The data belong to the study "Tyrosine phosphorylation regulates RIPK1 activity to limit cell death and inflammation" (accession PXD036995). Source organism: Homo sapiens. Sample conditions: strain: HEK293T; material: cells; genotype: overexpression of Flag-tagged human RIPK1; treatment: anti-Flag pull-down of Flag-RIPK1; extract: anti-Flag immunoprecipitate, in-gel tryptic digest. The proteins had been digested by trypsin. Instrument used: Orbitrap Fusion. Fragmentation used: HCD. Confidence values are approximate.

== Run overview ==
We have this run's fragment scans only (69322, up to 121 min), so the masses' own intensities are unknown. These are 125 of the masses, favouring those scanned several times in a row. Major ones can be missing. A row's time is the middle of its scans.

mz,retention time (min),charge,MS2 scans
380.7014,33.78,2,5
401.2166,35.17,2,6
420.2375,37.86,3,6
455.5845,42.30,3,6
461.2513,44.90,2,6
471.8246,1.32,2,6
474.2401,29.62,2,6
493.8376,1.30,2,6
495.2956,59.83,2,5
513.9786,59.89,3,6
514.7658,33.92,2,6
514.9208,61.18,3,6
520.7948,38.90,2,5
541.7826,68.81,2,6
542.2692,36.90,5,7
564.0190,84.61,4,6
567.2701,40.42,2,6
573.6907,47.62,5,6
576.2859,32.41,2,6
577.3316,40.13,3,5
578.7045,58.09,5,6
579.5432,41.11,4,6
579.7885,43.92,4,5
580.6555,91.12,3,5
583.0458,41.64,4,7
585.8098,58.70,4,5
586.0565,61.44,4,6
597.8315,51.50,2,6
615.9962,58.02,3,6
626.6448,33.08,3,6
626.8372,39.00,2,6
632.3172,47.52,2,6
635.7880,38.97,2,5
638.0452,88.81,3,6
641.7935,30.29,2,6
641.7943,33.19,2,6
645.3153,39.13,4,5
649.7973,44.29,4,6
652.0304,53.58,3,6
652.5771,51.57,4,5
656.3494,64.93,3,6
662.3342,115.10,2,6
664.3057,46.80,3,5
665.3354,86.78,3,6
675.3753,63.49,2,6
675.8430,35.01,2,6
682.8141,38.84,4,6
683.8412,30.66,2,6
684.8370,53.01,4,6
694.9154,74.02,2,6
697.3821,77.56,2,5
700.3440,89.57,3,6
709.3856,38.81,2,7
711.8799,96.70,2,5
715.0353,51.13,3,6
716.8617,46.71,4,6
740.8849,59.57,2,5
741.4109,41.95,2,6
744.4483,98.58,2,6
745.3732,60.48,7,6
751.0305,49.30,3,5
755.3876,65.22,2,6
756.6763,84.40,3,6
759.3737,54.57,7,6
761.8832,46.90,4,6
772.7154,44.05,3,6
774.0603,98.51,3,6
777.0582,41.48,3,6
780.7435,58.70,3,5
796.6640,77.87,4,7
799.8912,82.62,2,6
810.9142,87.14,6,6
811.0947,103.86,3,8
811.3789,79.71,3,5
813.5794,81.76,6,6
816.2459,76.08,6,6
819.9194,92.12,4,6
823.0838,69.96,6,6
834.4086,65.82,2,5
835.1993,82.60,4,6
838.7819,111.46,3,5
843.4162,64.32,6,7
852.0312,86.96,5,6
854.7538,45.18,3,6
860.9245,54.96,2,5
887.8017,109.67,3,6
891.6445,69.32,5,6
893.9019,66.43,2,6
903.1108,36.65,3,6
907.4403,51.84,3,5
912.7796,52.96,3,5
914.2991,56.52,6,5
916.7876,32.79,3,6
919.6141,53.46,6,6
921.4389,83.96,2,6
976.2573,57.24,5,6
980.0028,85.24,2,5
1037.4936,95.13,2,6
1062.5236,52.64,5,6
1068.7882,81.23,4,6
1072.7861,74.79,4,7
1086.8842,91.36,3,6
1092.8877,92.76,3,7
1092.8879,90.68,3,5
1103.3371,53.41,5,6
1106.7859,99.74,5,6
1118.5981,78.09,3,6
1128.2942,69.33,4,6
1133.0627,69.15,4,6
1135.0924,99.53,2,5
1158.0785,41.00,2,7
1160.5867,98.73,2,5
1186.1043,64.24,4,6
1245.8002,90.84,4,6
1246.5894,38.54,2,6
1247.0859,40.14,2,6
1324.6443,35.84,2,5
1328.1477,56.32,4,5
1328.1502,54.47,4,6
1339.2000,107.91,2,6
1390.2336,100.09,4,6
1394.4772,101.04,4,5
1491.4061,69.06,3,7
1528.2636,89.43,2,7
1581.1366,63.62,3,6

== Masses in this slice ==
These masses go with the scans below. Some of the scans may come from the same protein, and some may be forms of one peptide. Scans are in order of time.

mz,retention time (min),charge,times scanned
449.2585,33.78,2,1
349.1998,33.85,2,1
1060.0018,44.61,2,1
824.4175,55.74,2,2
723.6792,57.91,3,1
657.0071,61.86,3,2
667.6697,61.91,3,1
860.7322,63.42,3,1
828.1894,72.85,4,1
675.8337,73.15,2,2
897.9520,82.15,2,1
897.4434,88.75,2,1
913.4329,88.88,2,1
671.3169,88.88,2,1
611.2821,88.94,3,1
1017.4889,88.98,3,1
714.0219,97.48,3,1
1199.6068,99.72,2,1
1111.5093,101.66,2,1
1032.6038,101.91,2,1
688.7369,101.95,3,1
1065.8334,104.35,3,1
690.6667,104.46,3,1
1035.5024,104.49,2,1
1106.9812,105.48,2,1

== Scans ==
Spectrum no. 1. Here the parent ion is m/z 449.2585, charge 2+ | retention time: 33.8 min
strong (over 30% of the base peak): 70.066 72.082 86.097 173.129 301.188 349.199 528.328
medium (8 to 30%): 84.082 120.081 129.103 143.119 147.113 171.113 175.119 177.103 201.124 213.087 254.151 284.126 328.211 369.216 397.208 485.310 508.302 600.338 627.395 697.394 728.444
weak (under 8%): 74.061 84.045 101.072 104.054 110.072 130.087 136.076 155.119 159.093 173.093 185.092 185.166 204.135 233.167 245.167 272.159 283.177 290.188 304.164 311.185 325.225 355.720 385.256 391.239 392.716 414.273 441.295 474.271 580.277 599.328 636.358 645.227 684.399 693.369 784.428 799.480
Hits:
1. LSPDAIPGK | 99%
From: Fatty acid synthase (FASN, P49327)
Peak labels:
y1 147.113
y2 204.135
y3 301.188
y4 414.273
y5 485.310
y6 600.338
y7 697.394
y7++ 349.199
y8 784.428
y8++ 392.716
b2 201.124
y1-H2O 129.103
y1-NH3 130.087
y3-H2O 283.177
a2 173.129
internal SP 185.092
internal PD 213.087
internal PDA 284.126
internal PDAI 397.208
imm P 70.066
imm K-NH3 84.082
imm L/I 86.097

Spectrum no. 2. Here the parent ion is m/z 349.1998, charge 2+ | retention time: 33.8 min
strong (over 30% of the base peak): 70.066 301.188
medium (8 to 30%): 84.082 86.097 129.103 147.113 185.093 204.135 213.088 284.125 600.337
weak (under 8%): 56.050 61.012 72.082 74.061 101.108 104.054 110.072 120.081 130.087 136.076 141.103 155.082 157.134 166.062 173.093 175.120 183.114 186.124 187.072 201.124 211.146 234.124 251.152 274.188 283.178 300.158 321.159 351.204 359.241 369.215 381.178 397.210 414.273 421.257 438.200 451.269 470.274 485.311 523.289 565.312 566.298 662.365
Compared with scan 1, this peptide measures about 200.12 Da lighter. Recurring here: that scan's y1, y2, y3, y4, y5 and y6.
Hits:
1. PDAIPGK | 99%
From: Fatty acid synthase (FASN, P49327)
Peak labels:
y1 147.113
y2 204.135
y3 301.188
y4 414.273
y5 485.311
y6 600.337
b2 213.088
b3 284.125
b4 397.210
y1-H2O 129.103
y1-NH3 130.087
y2-H2O 186.124
y3-H2O 283.178
a2 185.093
a4 369.215
internal PG 155.082
internal DA 187.072
internal IP 211.146
internal DAI 300.158
imm P 70.066
imm K-NH3 84.082
imm L/I 86.097
imm K 101.108

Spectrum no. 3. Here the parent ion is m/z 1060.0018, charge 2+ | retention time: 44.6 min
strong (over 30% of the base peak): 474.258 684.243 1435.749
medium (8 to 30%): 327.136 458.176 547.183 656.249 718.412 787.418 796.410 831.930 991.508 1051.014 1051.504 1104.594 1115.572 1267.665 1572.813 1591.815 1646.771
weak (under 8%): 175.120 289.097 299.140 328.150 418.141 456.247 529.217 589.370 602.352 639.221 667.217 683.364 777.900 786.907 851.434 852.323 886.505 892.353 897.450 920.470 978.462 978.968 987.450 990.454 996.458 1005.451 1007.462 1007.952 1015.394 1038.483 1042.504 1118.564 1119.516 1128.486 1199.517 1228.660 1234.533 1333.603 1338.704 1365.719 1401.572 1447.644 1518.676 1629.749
Hits:
1. C[Propionamide]NEEHPAYLASDEITTVR | 75%
From: Dynamin-like GTPase OPA1, mitochondrial (OPA1, O60313), if the peptide is right
Peak labels:
y1 175.120
y5 589.370
y6 718.412
y8 920.470
y9 991.508
y10 1104.594
y11 1267.665
y12 1338.704
y13 1435.749
y14 1572.813
y14++ 786.907
y15++ 851.434
b2 289.097
b3 418.141
b4 547.183
b5 684.243
b7 852.323
b8 1015.394
b9 1128.486
b10 1199.517
b12 1401.572
y14-H2O++ 777.900
b5-NH3 667.217
a5 656.249

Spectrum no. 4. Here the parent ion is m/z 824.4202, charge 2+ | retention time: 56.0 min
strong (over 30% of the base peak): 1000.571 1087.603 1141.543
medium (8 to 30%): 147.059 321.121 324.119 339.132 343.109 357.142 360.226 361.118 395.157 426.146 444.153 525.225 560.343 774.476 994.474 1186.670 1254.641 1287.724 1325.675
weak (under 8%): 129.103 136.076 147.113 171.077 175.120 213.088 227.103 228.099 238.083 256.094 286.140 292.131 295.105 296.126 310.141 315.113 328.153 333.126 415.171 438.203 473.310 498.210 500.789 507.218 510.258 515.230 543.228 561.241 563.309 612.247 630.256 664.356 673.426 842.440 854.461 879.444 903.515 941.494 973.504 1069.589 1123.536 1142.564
Hits:
1. E[Methyl]GC[Carbamidomethyl]TVSPETISLNVK | 90%
From: Dynamin-like GTPase OPA1, mitochondrial (OPA1, O60313)
Peak labels:
y1 147.113
y3 360.226
y4 473.310
y5 560.343
y6 673.426
y7 774.476
y8 903.515
y9 1000.571
y9++ 500.789
y10 1087.603
y11 1186.670
y12 1287.724
b3 361.118
b5 561.241
y1-H2O 129.103
y10-H2O 1069.589
b3-H2O 343.109
b4-H2O 444.153
b5-H2O 543.228
b6-H2O 630.256
a3 333.126
internal PE 227.103
internal PET-H2O 310.141
internal PET 328.153

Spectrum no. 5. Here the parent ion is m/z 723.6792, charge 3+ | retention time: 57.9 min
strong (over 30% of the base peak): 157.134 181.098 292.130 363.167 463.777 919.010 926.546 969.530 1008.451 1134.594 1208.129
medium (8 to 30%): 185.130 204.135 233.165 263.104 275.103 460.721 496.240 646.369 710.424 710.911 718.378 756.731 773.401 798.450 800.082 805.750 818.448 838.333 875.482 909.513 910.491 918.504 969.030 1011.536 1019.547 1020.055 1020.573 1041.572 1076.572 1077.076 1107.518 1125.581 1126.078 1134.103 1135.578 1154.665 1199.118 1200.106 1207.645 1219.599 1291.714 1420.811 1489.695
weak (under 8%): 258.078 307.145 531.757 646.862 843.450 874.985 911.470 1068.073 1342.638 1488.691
Hits:
1. EAHLPPGAM[Oxidation]AAVGLSWEEC[Carbamidomethyl]K | 90%
From: Fatty acid synthase (FASN, P49327)
Peak labels:
y2 307.145
y8 1008.451
y9 1107.518
b8 773.401
b9++ 460.721
b10++ 496.240
b11++ 531.757
Probable second peptide in the scan: YQAIFDNTTSLTDKHLDPIRENLGK [z=4] - y2 204.135, b2 292.130, b3 363.167, y8 926.546, y9 1041.572, y10 1154.665, y11 1291.714

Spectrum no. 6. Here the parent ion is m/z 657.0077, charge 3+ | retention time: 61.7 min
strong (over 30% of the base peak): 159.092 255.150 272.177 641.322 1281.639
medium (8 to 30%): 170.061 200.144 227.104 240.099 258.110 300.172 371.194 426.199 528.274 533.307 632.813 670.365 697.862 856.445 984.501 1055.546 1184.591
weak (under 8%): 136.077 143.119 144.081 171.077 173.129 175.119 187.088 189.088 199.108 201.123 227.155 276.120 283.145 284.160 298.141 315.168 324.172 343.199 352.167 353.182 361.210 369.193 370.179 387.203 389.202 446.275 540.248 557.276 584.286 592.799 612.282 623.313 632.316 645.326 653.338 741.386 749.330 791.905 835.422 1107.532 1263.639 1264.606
Hits:
1. WLSTSIPEAQWHSSLAR | 99%
From: Fatty acid synthase (FASN, P49327)
Peak labels:
y1 175.119
y4 446.275
y5 533.307
y6 670.365
y7 856.445
y8 984.501
y9 1055.546
y9++ 528.274
y10 1184.591
y10++ 592.799
y11 1281.639
y11++ 641.322
y12++ 697.862
y13++ 741.386
y14++ 791.905
y15++ 835.422
b2 300.172
b3 387.203
y6-NH3 653.338
y10-NH3++ 584.286
y11-H2O 1263.639
y11-NH3 1264.606
y11-H2O++ 632.316
y11-NH3++ 632.813
b3-H2O 369.193
b5-H2O 557.276
a2 272.177
internal ST-H2O 171.077
internal LS-CO 173.129
internal ST 189.088
internal PE-CO 199.108
internal LS 201.123
internal PE 227.104
internal STS-H2O 258.110
internal STS 276.120
internal PEA 298.141
internal LSTS 389.202
internal PEAQ 426.199
internal PEAQW 612.282
imm W 159.092

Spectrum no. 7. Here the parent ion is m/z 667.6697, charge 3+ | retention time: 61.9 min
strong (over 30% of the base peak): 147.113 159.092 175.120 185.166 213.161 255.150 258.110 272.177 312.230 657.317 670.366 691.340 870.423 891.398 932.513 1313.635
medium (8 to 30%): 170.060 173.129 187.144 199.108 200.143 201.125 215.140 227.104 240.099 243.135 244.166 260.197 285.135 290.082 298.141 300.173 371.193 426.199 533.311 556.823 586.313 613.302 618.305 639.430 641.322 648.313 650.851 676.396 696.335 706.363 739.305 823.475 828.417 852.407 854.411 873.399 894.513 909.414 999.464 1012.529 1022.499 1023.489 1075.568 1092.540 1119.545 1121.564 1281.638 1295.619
Hits:
1. WLSTSIPEAQW[Dioxidation]HSSLAR | 40%
From: Fatty acid synthase (FASN, P49327), if the peptide is right
Peak labels:
y1 175.120
y5 533.311
y6 670.366
y11 1313.635
y11++ 657.317
b2 300.173
y7-H2O 870.423
y8-NH3 999.464
y11-H2O 1295.619
y11-H2O++ 648.313
a2 272.177
internal PEA 298.141
internal PEAQ 426.199
imm W 159.092

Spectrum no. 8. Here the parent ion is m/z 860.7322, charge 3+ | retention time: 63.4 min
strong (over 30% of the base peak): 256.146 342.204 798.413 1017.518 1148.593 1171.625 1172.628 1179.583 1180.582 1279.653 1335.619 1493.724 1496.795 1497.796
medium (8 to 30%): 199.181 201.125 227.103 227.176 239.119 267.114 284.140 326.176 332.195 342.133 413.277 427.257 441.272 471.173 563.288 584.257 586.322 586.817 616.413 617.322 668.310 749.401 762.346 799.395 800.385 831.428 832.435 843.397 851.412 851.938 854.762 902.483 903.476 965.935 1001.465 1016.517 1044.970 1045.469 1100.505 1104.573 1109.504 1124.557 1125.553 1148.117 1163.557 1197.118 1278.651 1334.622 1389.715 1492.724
Hits:
1. SLYQSAGVAPESFEYIEAHGTGTK with a potassium ion in place of a proton (+37.956 Da) (unlocalised) | 40%
From: Fatty acid synthase (FASN, P49327), if the peptide is right
Peak labels:
y8 800.385
y18++ 965.935
y19++ 1001.465
y20++ 1044.970
b2 201.125
y21-NH3++ 1100.505
y20++ iso1 1045.469

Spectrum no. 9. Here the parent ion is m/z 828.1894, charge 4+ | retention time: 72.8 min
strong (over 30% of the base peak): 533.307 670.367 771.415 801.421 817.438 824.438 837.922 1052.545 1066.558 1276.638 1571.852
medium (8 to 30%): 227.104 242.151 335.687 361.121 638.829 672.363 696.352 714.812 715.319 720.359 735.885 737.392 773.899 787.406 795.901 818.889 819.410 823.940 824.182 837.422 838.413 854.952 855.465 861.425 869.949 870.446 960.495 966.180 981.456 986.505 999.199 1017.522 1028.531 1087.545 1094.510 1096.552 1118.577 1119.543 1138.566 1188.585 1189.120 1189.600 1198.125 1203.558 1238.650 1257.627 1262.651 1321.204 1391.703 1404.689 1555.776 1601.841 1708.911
Hits:
1. LN[Deamidated]SVQSSERPLFLVHPIEGSTTVFHSLASR | 80%
2. LNSVQ[Deamidated]SSERPLFLVHPIEGSTTVFHSLASR | 5%
The fragments leave the site open.
From: Fatty acid synthase (FASN, P49327)
Peak labels for the leading candidate:
y5 533.307
y6 670.367
y6++ 335.687
y7 817.438
y12 1262.651
y13 1391.703
y13++ 696.352
y15 1601.841
y15++ 801.421
y16++ 869.949
b14 1571.852
b15 1708.911
b15++ 854.952
y16-NH3++ 861.425
b22-NH3++ 1189.120
b23-NH3++ 1238.650
prec-NH3++++ 823.940
y16++ iso1 870.446

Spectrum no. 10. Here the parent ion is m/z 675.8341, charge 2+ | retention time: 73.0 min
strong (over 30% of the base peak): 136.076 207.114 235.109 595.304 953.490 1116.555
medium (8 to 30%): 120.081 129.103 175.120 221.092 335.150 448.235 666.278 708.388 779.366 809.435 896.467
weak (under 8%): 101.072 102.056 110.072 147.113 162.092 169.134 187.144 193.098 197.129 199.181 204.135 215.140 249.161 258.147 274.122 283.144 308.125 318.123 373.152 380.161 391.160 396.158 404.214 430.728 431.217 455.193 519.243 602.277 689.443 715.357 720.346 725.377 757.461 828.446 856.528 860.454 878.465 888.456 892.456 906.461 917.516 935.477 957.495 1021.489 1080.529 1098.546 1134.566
Hits:
1. SFYGSTLFLC[Carbamidomethyl]R | 99%
From: Fatty acid synthase (FASN, P49327)
Peak labels:
y1 175.120
y2 335.150
y3 448.235
y4 595.304
y5 708.388
y6 809.435
y7 896.467
y8 953.490
y9 1116.555
b2 235.109
b4 455.193
y2-NH3 318.123
y7-H2O 878.465
y8-H2O 935.477
y9-H2O 1098.546
b3-H2O 380.161
a2 207.114
internal TL-CO 187.144
internal YG-CO 193.098
internal TL-H2O 197.129
internal TL 215.140
internal YG 221.092
internal LC[Carbamidomethyl] 274.122
internal YGS 308.125
imm F 120.081
imm Y 136.076

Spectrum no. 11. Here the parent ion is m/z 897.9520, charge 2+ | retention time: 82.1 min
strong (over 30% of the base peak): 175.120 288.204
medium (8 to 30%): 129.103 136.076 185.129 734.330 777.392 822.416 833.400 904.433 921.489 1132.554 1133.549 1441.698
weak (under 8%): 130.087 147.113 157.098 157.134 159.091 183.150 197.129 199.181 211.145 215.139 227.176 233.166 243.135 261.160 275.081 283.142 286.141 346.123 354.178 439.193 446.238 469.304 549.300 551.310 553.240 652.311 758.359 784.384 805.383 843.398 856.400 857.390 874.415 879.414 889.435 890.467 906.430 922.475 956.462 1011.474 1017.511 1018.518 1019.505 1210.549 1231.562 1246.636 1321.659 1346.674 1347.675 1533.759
Hits:
1. AINC[Carbamidomethyl]ATSGVVGLVNC[Trioxidation]LR | 90%
From: Fatty acid synthase (FASN, P49327)
Peak labels:
y1 175.120
y2 288.204
y3 439.193
y4 553.240
y5 652.311
y7 822.416
y8 921.489
b2 185.129
b9 874.415
y7-NH3 805.383
b9-H2O 856.400
b9-NH3 857.390
b10-NH3 956.462
a2 157.134
prec-NH3++ 889.435
internal GV-CO 129.103
internal GV 157.098
internal NC[Carbamidomethyl] 275.081

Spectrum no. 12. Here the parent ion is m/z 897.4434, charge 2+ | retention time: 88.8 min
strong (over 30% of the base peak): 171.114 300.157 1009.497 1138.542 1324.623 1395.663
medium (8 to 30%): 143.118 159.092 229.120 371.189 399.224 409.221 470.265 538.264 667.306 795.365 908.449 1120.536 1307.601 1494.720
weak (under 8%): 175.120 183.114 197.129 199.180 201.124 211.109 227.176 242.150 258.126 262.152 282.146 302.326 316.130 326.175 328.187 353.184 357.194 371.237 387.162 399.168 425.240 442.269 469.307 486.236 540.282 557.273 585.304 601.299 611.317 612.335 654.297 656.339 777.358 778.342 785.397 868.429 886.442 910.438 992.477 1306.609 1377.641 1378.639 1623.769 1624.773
Hits:
1. AVEVAWETLQEEFSR | 99%
From: Dynamin-like GTPase OPA1, mitochondrial (OPA1, O60313)
Peak labels:
y1 175.120
y2 262.152
y3 409.221
y4 538.264
y5 667.306
y6 795.365
y7 908.449
y8 1009.497
y9 1138.542
y10 1324.623
y11 1395.663
y12 1494.720
y13 1623.769
b2 171.114
b3 300.157
b4 399.224
b5 470.265
b6 656.339
b8 886.442
y6-H2O 777.358
y6-NH3 778.342
y8-NH3 992.477
y9-H2O 1120.536
y10-H2O 1306.609
y10-NH3 1307.601
y10-NH3++ 654.297
y11-H2O 1377.641
y11-NH3 1378.639
b3-H2O 282.146
b8-H2O 868.429
a2 143.118
a5 442.269
internal VE-CO 201.124
internal VE-H2O 211.109
internal VE 229.120
internal LQ 242.150
internal AW 258.126
internal WE 316.130
internal VEV 328.187
internal VAW 357.194
internal EVAW 486.236
imm W 159.092
y13 iso1 1624.773

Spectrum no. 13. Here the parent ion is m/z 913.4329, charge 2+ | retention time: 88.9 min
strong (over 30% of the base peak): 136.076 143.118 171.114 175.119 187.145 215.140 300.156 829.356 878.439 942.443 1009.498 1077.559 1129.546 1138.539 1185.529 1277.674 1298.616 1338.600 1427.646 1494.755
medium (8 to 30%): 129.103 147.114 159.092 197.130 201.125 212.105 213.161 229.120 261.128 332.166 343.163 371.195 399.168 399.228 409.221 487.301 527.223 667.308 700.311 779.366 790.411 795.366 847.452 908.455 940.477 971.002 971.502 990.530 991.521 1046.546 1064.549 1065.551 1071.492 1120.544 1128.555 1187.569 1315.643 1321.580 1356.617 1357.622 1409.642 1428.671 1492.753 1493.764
Compared with scan 12, the neutral mass is about 31.98 Da heavier. The peaks in common include that scan's b4, y1, y3, y5, y6, y7, y8 and y9. Moved by the same mass: that scan's y10 to 1356.617, y11 to 1427.646.
Hits:
1. AVEVAW[Dioxidation]ETLQEEFSR | 90%
From: Dynamin-like GTPase OPA1, mitochondrial (OPA1, O60313)
Peak labels:
y1 175.119
y3 409.221
y5 667.308
y6 795.366
y7 908.455
y8 1009.498
y9 1138.539
y10 1356.617
y11 1427.646
b2 171.114
b3 300.156
b4 399.228
y9-H2O 1120.544
y10-H2O 1338.600
y11-H2O 1409.642
a2 143.118
internal LQE 371.195
imm W 159.092
y10 iso1 1357.622

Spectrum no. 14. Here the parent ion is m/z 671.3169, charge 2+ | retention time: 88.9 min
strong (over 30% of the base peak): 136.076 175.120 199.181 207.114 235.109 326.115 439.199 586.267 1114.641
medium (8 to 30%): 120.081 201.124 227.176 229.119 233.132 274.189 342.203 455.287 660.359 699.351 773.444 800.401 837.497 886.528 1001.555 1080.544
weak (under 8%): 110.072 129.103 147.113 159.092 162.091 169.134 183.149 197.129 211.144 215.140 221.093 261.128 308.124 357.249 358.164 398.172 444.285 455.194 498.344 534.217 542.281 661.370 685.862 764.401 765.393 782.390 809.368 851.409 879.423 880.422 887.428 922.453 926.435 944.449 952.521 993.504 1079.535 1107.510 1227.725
Compared with scan 10, this peptide measures about 9.03 Da lighter. Shared peaks include scan 10's b2, b4 and y1. Shifted by that mass: that scan's y2 to 326.115, y3 to 439.199, y4 to 586.267, y5 to 699.351, y6 to 800.401.
Hits:
1. SFYGSTLFLC[Trioxidation]R | 90%
From: Fatty acid synthase (FASN, P49327)
Peak labels:
y1 175.120
y2 326.115
y3 439.199
y4 586.267
y5 699.351
y6 800.401
y7 887.428
y8 944.449
y9 1107.510
b2 235.109
b3 398.172
b4 455.194
y6-H2O 782.390
y8-H2O 926.435
a2 207.114
internal TL-H2O 197.129
internal TL 215.140
internal YG 221.093
internal YGS 308.124
imm F 120.081
imm Y 136.076

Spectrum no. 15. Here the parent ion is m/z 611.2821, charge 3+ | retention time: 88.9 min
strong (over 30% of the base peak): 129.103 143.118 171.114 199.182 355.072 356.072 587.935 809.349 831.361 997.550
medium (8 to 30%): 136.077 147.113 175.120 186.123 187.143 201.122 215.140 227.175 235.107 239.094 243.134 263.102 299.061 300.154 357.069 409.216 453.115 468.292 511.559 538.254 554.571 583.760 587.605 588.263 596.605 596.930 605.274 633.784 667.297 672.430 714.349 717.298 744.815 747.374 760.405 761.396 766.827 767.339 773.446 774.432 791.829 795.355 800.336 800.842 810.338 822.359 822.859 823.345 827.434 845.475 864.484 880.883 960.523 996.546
Compared with scan 12, the neutral mass is about 37.95 Da heavier. The peaks in common include scan 12's b2, b3, y1, y3, y4, y5 and y6.
Hits:
1. AVEVAWETLQEEFSR and a calcium ion in place of two protons (+37.947 Da), position not fixed by the fragments | 90%
From: Dynamin-like GTPase OPA1, mitochondrial (OPA1, O60313)
Peak labels:
y1 175.120
y3 409.216
y4 538.254
y5 667.297
y6 795.355
y11++ 717.298
y12++ 766.827
y12+++ 511.559
y13++ 831.361
y13+++ 554.571
y14++ 880.883
b2 171.114
b3 300.154
b7 823.345
y13-H2O++ 822.359
y13-NH3++ 822.859
a2 143.118
prec-H2O+++ 605.274

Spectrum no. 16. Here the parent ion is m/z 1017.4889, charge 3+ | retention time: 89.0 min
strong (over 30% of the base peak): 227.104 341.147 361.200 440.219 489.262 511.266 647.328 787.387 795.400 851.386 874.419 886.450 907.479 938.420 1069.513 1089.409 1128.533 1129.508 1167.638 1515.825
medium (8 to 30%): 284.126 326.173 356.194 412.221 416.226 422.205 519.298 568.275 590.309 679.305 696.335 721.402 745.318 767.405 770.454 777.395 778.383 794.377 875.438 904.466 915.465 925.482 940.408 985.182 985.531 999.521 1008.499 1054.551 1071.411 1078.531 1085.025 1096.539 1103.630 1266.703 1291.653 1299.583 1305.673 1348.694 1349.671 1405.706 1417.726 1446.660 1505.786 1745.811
Hits:
1. GGPEVQQVPAGERPLWFIC[Trioxidation]SGM[Oxidation]GTQWR | 90%
From: Fatty acid synthase (FASN, P49327)
Peak labels:
y2 361.200
y3 489.262
y4 590.309
y5 647.328
y6 794.377
y7 851.386
y8 938.420
y9 1089.409
y14 1745.811
y19++ 1128.533
b4 341.147
b5 440.219
b6 568.275
b7 696.335
b8 795.400
b13 1305.673
b15 1515.825
y7-CH4SO 787.387
y8-CH4SO 874.419
y9-H2O 1071.411
b5-H2O 422.205
b7-NH3 679.305
b8-H2O 777.395
b8-NH3 778.383
b9-NH3 875.438
a5 412.221
a8 767.405
internal PE 227.104
internal GPE 284.126
internal PEV 326.173
internal VQQ 356.194
internal PAGER 511.266

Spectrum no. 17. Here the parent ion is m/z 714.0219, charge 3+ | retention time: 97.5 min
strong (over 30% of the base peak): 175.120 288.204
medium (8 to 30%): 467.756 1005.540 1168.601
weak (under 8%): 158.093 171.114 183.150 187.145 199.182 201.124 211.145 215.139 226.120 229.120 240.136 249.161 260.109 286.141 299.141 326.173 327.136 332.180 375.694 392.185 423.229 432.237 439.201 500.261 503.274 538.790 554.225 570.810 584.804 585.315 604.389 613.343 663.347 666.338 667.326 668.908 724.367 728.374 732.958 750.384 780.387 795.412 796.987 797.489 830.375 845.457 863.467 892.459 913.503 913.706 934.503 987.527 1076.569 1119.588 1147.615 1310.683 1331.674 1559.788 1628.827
Hits:
1. AAPLDSIHSLAAYYIDC[Trioxidation]IR | 90%
From: Fatty acid synthase (FASN, P49327)
Peak labels:
y1 175.120
y2 288.204
y3 439.201
y4 554.225
y6 830.375
b3 240.136
b9 892.459
b10 1005.540
b10++ 503.274
b11 1076.569
b11++ 538.790
b12 1147.615
b13 1310.683
y1-NH3 158.093
b10-H2O 987.527
b14-H2O++ 728.374
internal PL-CO 183.150
internal SI 201.124
internal PL 211.145
internal LD 229.120
internal YY-CO 299.141
internal PLD 326.173
internal YY 327.136
internal YID 392.185
internal PLDSIH 663.347

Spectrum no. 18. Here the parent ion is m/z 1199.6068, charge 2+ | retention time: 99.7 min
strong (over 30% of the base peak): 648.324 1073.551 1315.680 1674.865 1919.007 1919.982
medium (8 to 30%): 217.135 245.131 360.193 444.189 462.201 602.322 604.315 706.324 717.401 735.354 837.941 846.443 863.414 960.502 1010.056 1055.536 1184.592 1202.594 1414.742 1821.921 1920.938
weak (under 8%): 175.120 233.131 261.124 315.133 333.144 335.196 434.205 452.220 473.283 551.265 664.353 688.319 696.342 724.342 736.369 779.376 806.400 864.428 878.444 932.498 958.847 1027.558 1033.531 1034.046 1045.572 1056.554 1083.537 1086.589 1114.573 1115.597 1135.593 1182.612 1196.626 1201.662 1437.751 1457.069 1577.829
Hits:
1. STGSFPFPYVLEPLGASPSETSK | 99%
From: Sal-like protein 2 (SALL2, Q9Y467)
Peak labels:
y3 335.196
y5 551.265
y6 648.324
y7 735.354
y8 806.400
y9 863.414
y11 1073.551
y12 1202.594
y13 1315.680
y14 1414.742
y15 1577.829
y16 1674.865
y16++ 837.941
y17 1821.921
y18 1919.007
y19++ 1033.531
b4 333.144
b7 724.342
y11-H2O 1055.536
y12-H2O 1184.592
b4-H2O 315.133
b5-H2O 462.201
b7-H2O 706.324
a7 696.342
internal FP-CO 217.135
internal PY-CO 233.131
internal FP 245.131
internal PY 261.124
internal PYV 360.193
internal PYVLE 602.322
internal PFPYV 604.315
internal PFPYVL 717.401

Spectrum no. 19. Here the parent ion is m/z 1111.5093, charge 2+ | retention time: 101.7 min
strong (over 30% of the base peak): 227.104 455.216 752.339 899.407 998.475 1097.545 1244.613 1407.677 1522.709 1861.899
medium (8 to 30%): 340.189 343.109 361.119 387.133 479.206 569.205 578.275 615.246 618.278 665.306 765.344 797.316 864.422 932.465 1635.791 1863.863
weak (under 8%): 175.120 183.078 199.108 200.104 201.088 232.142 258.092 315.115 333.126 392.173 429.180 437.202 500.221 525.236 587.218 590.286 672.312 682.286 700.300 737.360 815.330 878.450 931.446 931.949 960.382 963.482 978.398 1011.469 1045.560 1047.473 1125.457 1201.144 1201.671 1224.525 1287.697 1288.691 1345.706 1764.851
Hits:
1. EAC[Carbamidomethyl]PELDYFVVFSSVSC[Carbamidomethyl]GR | 99%
From: Fatty acid synthase (FASN, P49327)
Peak labels:
y1 175.120
y2 232.142
y3 392.173
y4 479.206
y5 578.275
y6 665.306
y7 752.339
y8 899.407
y9 998.475
y10 1097.545
y11 1244.613
y12 1407.677
y13 1522.709
y14 1635.791
y16 1861.899
y16++ 931.446
y17++ 1011.469
b2 201.088
b3 361.119
b5 587.218
b6 700.300
b7 815.330
b8 978.398
b9 1125.457
b10 1224.525
b2-H2O 183.078
b3-H2O 343.109
b5-H2O 569.205
b6-H2O 682.286
b7-H2O 797.316
b8-H2O 960.382
a3 333.126
internal PE-CO 199.108
internal PE 227.104
internal C[Carbamidomethyl]P 258.092
internal PEL 340.189
internal C[Carbamidomethyl]PE 387.133
internal PELD 455.216
internal C[Carbamidomethyl]PEL 500.221
internal DYFV 525.236
internal PELDY 618.278
internal PELDYF 765.344
y16++ iso1 931.949

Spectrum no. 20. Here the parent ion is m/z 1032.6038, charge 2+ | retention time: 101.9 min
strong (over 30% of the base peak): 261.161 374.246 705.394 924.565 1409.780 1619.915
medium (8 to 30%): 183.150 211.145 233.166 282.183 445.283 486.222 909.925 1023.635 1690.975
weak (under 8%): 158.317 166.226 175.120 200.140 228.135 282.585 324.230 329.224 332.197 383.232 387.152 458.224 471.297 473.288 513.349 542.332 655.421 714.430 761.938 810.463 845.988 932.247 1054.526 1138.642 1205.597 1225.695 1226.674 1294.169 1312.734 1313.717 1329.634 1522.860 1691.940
Hits:
1. LFLAPLPSSDVPLGQQLLR | 99%
From: Arf-GAP with GTPase, ANK repeat and PH domain-containing protein 3 (AGAP3, Q96P47)
Peak labels:
y1 175.120
y6 714.430
y8 924.565
y9 1023.635
y11 1225.695
y12 1312.734
y13 1409.780
y13++ 705.394
y14 1522.860
y14++ 761.938
y15 1619.915
y15++ 810.463
y16++ 845.988
b2 261.161
b3 374.246
b4 445.283
b5 542.332
b6 655.421
a2 233.166
internal PL-CO 183.150
internal PL 211.145
internal LAP 282.183
internal FLA 332.197
internal PSSD 387.152
internal PSSDV 486.222

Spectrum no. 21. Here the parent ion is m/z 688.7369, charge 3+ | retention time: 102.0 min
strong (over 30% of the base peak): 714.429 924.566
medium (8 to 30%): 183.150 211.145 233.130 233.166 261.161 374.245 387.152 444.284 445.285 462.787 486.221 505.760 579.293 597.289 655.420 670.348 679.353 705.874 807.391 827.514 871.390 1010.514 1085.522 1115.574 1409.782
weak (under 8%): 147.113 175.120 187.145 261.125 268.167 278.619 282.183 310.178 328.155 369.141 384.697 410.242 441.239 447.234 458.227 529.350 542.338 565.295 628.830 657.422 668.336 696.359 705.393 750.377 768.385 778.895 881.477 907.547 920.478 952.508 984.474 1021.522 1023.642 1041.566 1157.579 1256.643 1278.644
Same neutral mass as scan 20, at another charge and at about the same time. Recurring here: scan 20's b5, b6, y1, y6, y8, y9, y13 and y13++.
Hits:
1. LFLAPLPSSDVPLGQQLLR | 99%
From: Arf-GAP with GTPase, ANK repeat and PH domain-containing protein 3 (AGAP3, Q96P47)
Peak labels:
y1 175.120
y4 529.350
y6 714.429
y7 827.514
y8 924.566
y8++ 462.787
y9 1023.642
y13 1409.782
y13++ 705.393
b2 261.161
b3 374.245
b4 445.285
b5 542.338
b6 655.420
b10 1041.566
y8-NH3 907.547
a2 233.166
internal PL-CO 183.150
internal PL 211.145
internal PLG 268.167
internal LAP 282.183
internal PSSD 387.152
internal PSSDV 486.221
internal PLPSSD 597.289

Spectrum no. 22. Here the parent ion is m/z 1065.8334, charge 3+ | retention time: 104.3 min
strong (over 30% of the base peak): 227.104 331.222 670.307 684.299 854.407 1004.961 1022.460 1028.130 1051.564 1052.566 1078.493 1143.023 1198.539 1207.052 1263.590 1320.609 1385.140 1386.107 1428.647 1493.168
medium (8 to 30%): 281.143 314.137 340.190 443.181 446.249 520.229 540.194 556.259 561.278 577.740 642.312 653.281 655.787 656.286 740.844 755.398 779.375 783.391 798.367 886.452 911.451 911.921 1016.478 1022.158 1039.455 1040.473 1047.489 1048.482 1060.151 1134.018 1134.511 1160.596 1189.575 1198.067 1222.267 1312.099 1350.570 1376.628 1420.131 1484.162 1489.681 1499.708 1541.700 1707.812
Hits:
1. LPESENLQEFWDNLIGGVDM[Dioxidation]VTDDDRR | 80%
From: Fatty acid synthase (FASN, P49327), if the peptide is right
Peak labels:
y2 331.222
y3 446.249
y4 561.278
y4++ 281.143
y8 1039.455
y8++ 520.229
y9++ 577.740
y11++ 655.787
y12++ 684.299
y13++ 740.844
y15 1707.812
y15++ 854.407
y16++ 911.921
y17++ 1004.961
y18++ 1078.493
y19++ 1143.023
y20++ 1207.052
y21++ 1263.590
y22++ 1320.609
y23++ 1385.140
y24++ 1428.647
y25++ 1493.168
y26++ 1541.700
y26+++ 1028.130
b3 340.190
b5 556.259
b6 670.307
b7 783.391
b8 911.451
y12-NH3 1350.570
y19-H2O++ 1134.018
y19-NH3++ 1134.511
y20-NH3++ 1198.539
y22-NH3++ 1312.099
y23-NH3++ 1376.628
y24-NH3++ 1420.131
y25-H2O++ 1484.162
b6-NH3 653.281
a6 642.312
a7 755.398
prec-NH3+++ 1060.151
internal PE 227.104
internal PES 314.137
internal PESE 443.181
y11++ iso1 656.286

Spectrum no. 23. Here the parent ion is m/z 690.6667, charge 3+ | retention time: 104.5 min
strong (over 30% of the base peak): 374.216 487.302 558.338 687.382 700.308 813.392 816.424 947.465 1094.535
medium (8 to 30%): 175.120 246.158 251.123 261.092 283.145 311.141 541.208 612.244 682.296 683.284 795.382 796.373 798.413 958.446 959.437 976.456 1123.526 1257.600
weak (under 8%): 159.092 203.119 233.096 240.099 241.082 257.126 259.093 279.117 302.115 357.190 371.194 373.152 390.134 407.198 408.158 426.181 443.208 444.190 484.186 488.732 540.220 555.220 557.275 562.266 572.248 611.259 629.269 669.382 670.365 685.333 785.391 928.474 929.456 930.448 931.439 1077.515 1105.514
Hits:
1. QQWDAAIYFMEEALQAR | 99%
From: Dynamin-like GTPase OPA1, mitochondrial (OPA1, O60313)
Peak labels:
y1 175.120
y2 246.158
y3 374.216
y4 487.302
y5 558.338
y6 687.382
y7 816.424
y8 947.465
y9 1094.535
y10 1257.600
b2 257.126
b3 443.208
b5 629.269
b6 700.308
b7 813.392
b8 976.456
b9 1123.526
y3-NH3 357.190
y7-H2O 798.413
y8-H2O 929.456
y8-NH3 930.448
y9-NH3 1077.515
b2-NH3 240.099
b3-NH3 426.181
b4-H2O 540.220
b4-NH3 541.208
b5-H2O 611.259
b5-NH3 612.244
b6-H2O 682.296
b6-NH3 683.284
b7-H2O 795.382
b7-NH3 796.373
b8-H2O 958.446
b8-NH3 959.437
b9-H2O 1105.514
internal ME-CO 233.096
internal EE-H2O 241.082
internal FM-CO 251.123
internal EE 259.093
internal ME 261.092
internal FM 279.117
internal YF-CO 283.145
internal WD 302.115
internal YF 311.141
internal DAAI 371.194
internal WDA 373.152
internal MEE 390.134
internal FME 408.158
internal WDAA 444.190
imm W 159.092

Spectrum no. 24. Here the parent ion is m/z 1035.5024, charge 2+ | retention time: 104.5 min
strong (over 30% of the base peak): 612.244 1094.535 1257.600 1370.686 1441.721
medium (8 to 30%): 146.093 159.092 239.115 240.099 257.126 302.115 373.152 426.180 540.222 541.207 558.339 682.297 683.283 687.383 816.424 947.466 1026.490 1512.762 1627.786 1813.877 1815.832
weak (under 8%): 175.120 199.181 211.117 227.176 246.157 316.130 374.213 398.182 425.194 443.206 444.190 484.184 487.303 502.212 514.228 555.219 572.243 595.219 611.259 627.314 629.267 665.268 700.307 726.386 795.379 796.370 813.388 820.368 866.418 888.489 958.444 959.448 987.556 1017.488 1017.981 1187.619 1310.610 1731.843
Same neutral mass as scan 23, in a different charge state and at about the same time. Recurring here: that scan's y3, y4, y5, y6, y7, y8, y9 and y10.
Hits:
1. QQWDAAIYFMEEALQAR | 99%
From: Dynamin-like GTPase OPA1, mitochondrial (OPA1, O60313)
Peak labels:
y1 175.120
y2 246.157
y3 374.213
y4 487.303
y5 558.339
y6 687.383
y7 816.424
y8 947.466
y9 1094.535
y10 1257.600
y11 1370.686
y12 1441.721
y13 1512.762
y14 1627.786
y15 1813.877
b2 257.126
b3 443.206
b5 629.267
b6 700.307
b7 813.388
b2-H2O 239.115
b2-NH3 240.099
b3-H2O 425.194
b3-NH3 426.180
b4-H2O 540.222
b4-NH3 541.207
b5-H2O 611.259
b5-NH3 612.244
b6-H2O 682.297
b6-NH3 683.283
b7-H2O 795.379
b7-NH3 796.370
b8-H2O 958.444
prec-H2O++ 1026.490
internal WD 302.115
internal WDA 373.152
internal WDAA 444.190
imm W 159.092

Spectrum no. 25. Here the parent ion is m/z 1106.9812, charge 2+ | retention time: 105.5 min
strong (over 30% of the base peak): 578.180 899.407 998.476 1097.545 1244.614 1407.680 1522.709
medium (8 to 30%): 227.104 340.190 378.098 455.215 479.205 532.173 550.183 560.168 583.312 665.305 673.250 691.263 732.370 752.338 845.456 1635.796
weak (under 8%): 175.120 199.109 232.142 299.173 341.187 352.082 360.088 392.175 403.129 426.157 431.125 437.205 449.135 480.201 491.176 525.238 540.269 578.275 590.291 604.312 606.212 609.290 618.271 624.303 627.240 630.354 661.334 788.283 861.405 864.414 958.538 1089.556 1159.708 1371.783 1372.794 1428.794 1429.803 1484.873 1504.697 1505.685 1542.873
Against scan 19, this peptide measures about 9.06 Da lighter. The peaks in common include that scan's y7, y8, y9, y10, y11, y12, y13 and y14.
Hits:
1. EAC[Trioxidation]PELDYFVVFSSVSC[Carbamidomethyl]GR | 85%
From: Fatty acid synthase (FASN, P49327)
Peak labels:
y1 175.120
y2 232.142
y3 392.175
y4 479.205
y5 578.275
y6 665.305
y7 752.338
y8 899.407
y9 998.476
y10 1097.545
y11 1244.614
y12 1407.680
y13 1522.709
y14 1635.796
b3 352.082
b4 449.135
b5 578.180
b6 691.263
y10-H2O++ 540.269
y13-H2O 1504.697
y13-NH3 1505.685
b4-H2O 431.125
b5-H2O 560.168
b6-H2O 673.250
b7-H2O 788.283
a5 550.183
internal PE-CO 199.109
internal PE 227.104
internal PEL 340.190
internal C[Trioxidation]PE-H2O 360.088
internal C[Trioxidation]PE 378.098
internal PELD 455.215
internal DYFV 525.238

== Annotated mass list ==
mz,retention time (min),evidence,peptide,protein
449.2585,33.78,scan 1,LSPDAIPGK,FASN
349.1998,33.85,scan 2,PDAIPGK,FASN
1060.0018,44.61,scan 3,C[Propionamide]NEEHPAYLASDEITTVR (uncertain),"OPA1, if the peptide is right"
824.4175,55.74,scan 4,E[Methyl]GC[Carbamidomethyl]TVSPETISLNVK,OPA1
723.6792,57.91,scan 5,EAHLPPGAM[Oxidation]AAVGLSWEEC[Carbamidomethyl]K,FASN
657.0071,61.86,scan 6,WLSTSIPEAQWHSSLAR,FASN
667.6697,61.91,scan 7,WLSTSIPEAQW[Dioxidation]HSSLAR (only a guess),"FASN, if the peptide is right"
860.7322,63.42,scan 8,"SLYQSAGVAPESFEYIEAHGTGTK plus a potassium ion in place of a proton (+37.956 Da), site not determined (only a guess)","FASN, if the peptide is right"
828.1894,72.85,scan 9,LN[Deamidated]SVQSSERPLFLVHPIEGSTTVFHSLASR (site uncertain),FASN
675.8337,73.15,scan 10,SFYGSTLFLC[Carbamidomethyl]R,FASN
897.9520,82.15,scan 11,AINC[Carbamidomethyl]ATSGVVGLVNC[Trioxidation]LR,FASN
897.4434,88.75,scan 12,AVEVAWETLQEEFSR,OPA1
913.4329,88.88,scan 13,AVEVAW[Dioxidation]ETLQEEFSR,OPA1
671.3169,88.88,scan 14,SFYGSTLFLC[Trioxidation]R,FASN
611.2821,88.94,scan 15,AVEVAWETLQEEFSR with a calcium ion in place of two protons (+37.947 Da); the site is not settled,OPA1
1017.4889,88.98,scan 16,GGPEVQQVPAGERPLWFIC[Trioxidation]SGM[Oxidation]GTQWR,FASN
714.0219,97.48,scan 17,AAPLDSIHSLAAYYIDC[Trioxidation]IR,FASN
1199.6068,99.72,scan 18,STGSFPFPYVLEPLGASPSETSK,SALL2
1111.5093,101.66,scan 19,EAC[Carbamidomethyl]PELDYFVVFSSVSC[Carbamidomethyl]GR,FASN
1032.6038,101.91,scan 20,LFLAPLPSSDVPLGQQLLR,AGAP3
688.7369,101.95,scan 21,LFLAPLPSSDVPLGQQLLR,AGAP3
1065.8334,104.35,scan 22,LPESENLQEFWDNLIGGVDM[Dioxidation]VTDDDRR (uncertain),"FASN, if the peptide is right"
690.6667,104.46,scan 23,QQWDAAIYFMEEALQAR,OPA1
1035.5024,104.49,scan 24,QQWDAAIYFMEEALQAR,OPA1
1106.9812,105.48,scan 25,EAC[Trioxidation]PELDYFVVFSSVSC[Carbamidomethyl]GR,FASN

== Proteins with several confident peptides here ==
- Scans 1, 2, 5, 6, 9, 10, 11, 14, 16, 17, 19 and 25: 10 peptides of Fatty acid synthase (FASN, P49327). These scans cover residues 478-504, 612-631, 712-728, 1394-1404, 1445-1461, 1583-1591, 2008-2026, 2234-2263 and 2276-2294 of its 2511 residues. Scans 7, 8 and 22 may belong here too.
- Scans 4, 12, 13, 15, 23 and 24: 3 peptides of Dynamin-like GTPase OPA1, mitochondrial (OPA1, O60313). These scans cover residues 373-387, 669-683 and 739-755 of its 960 residues. Scan 3 may belong here too.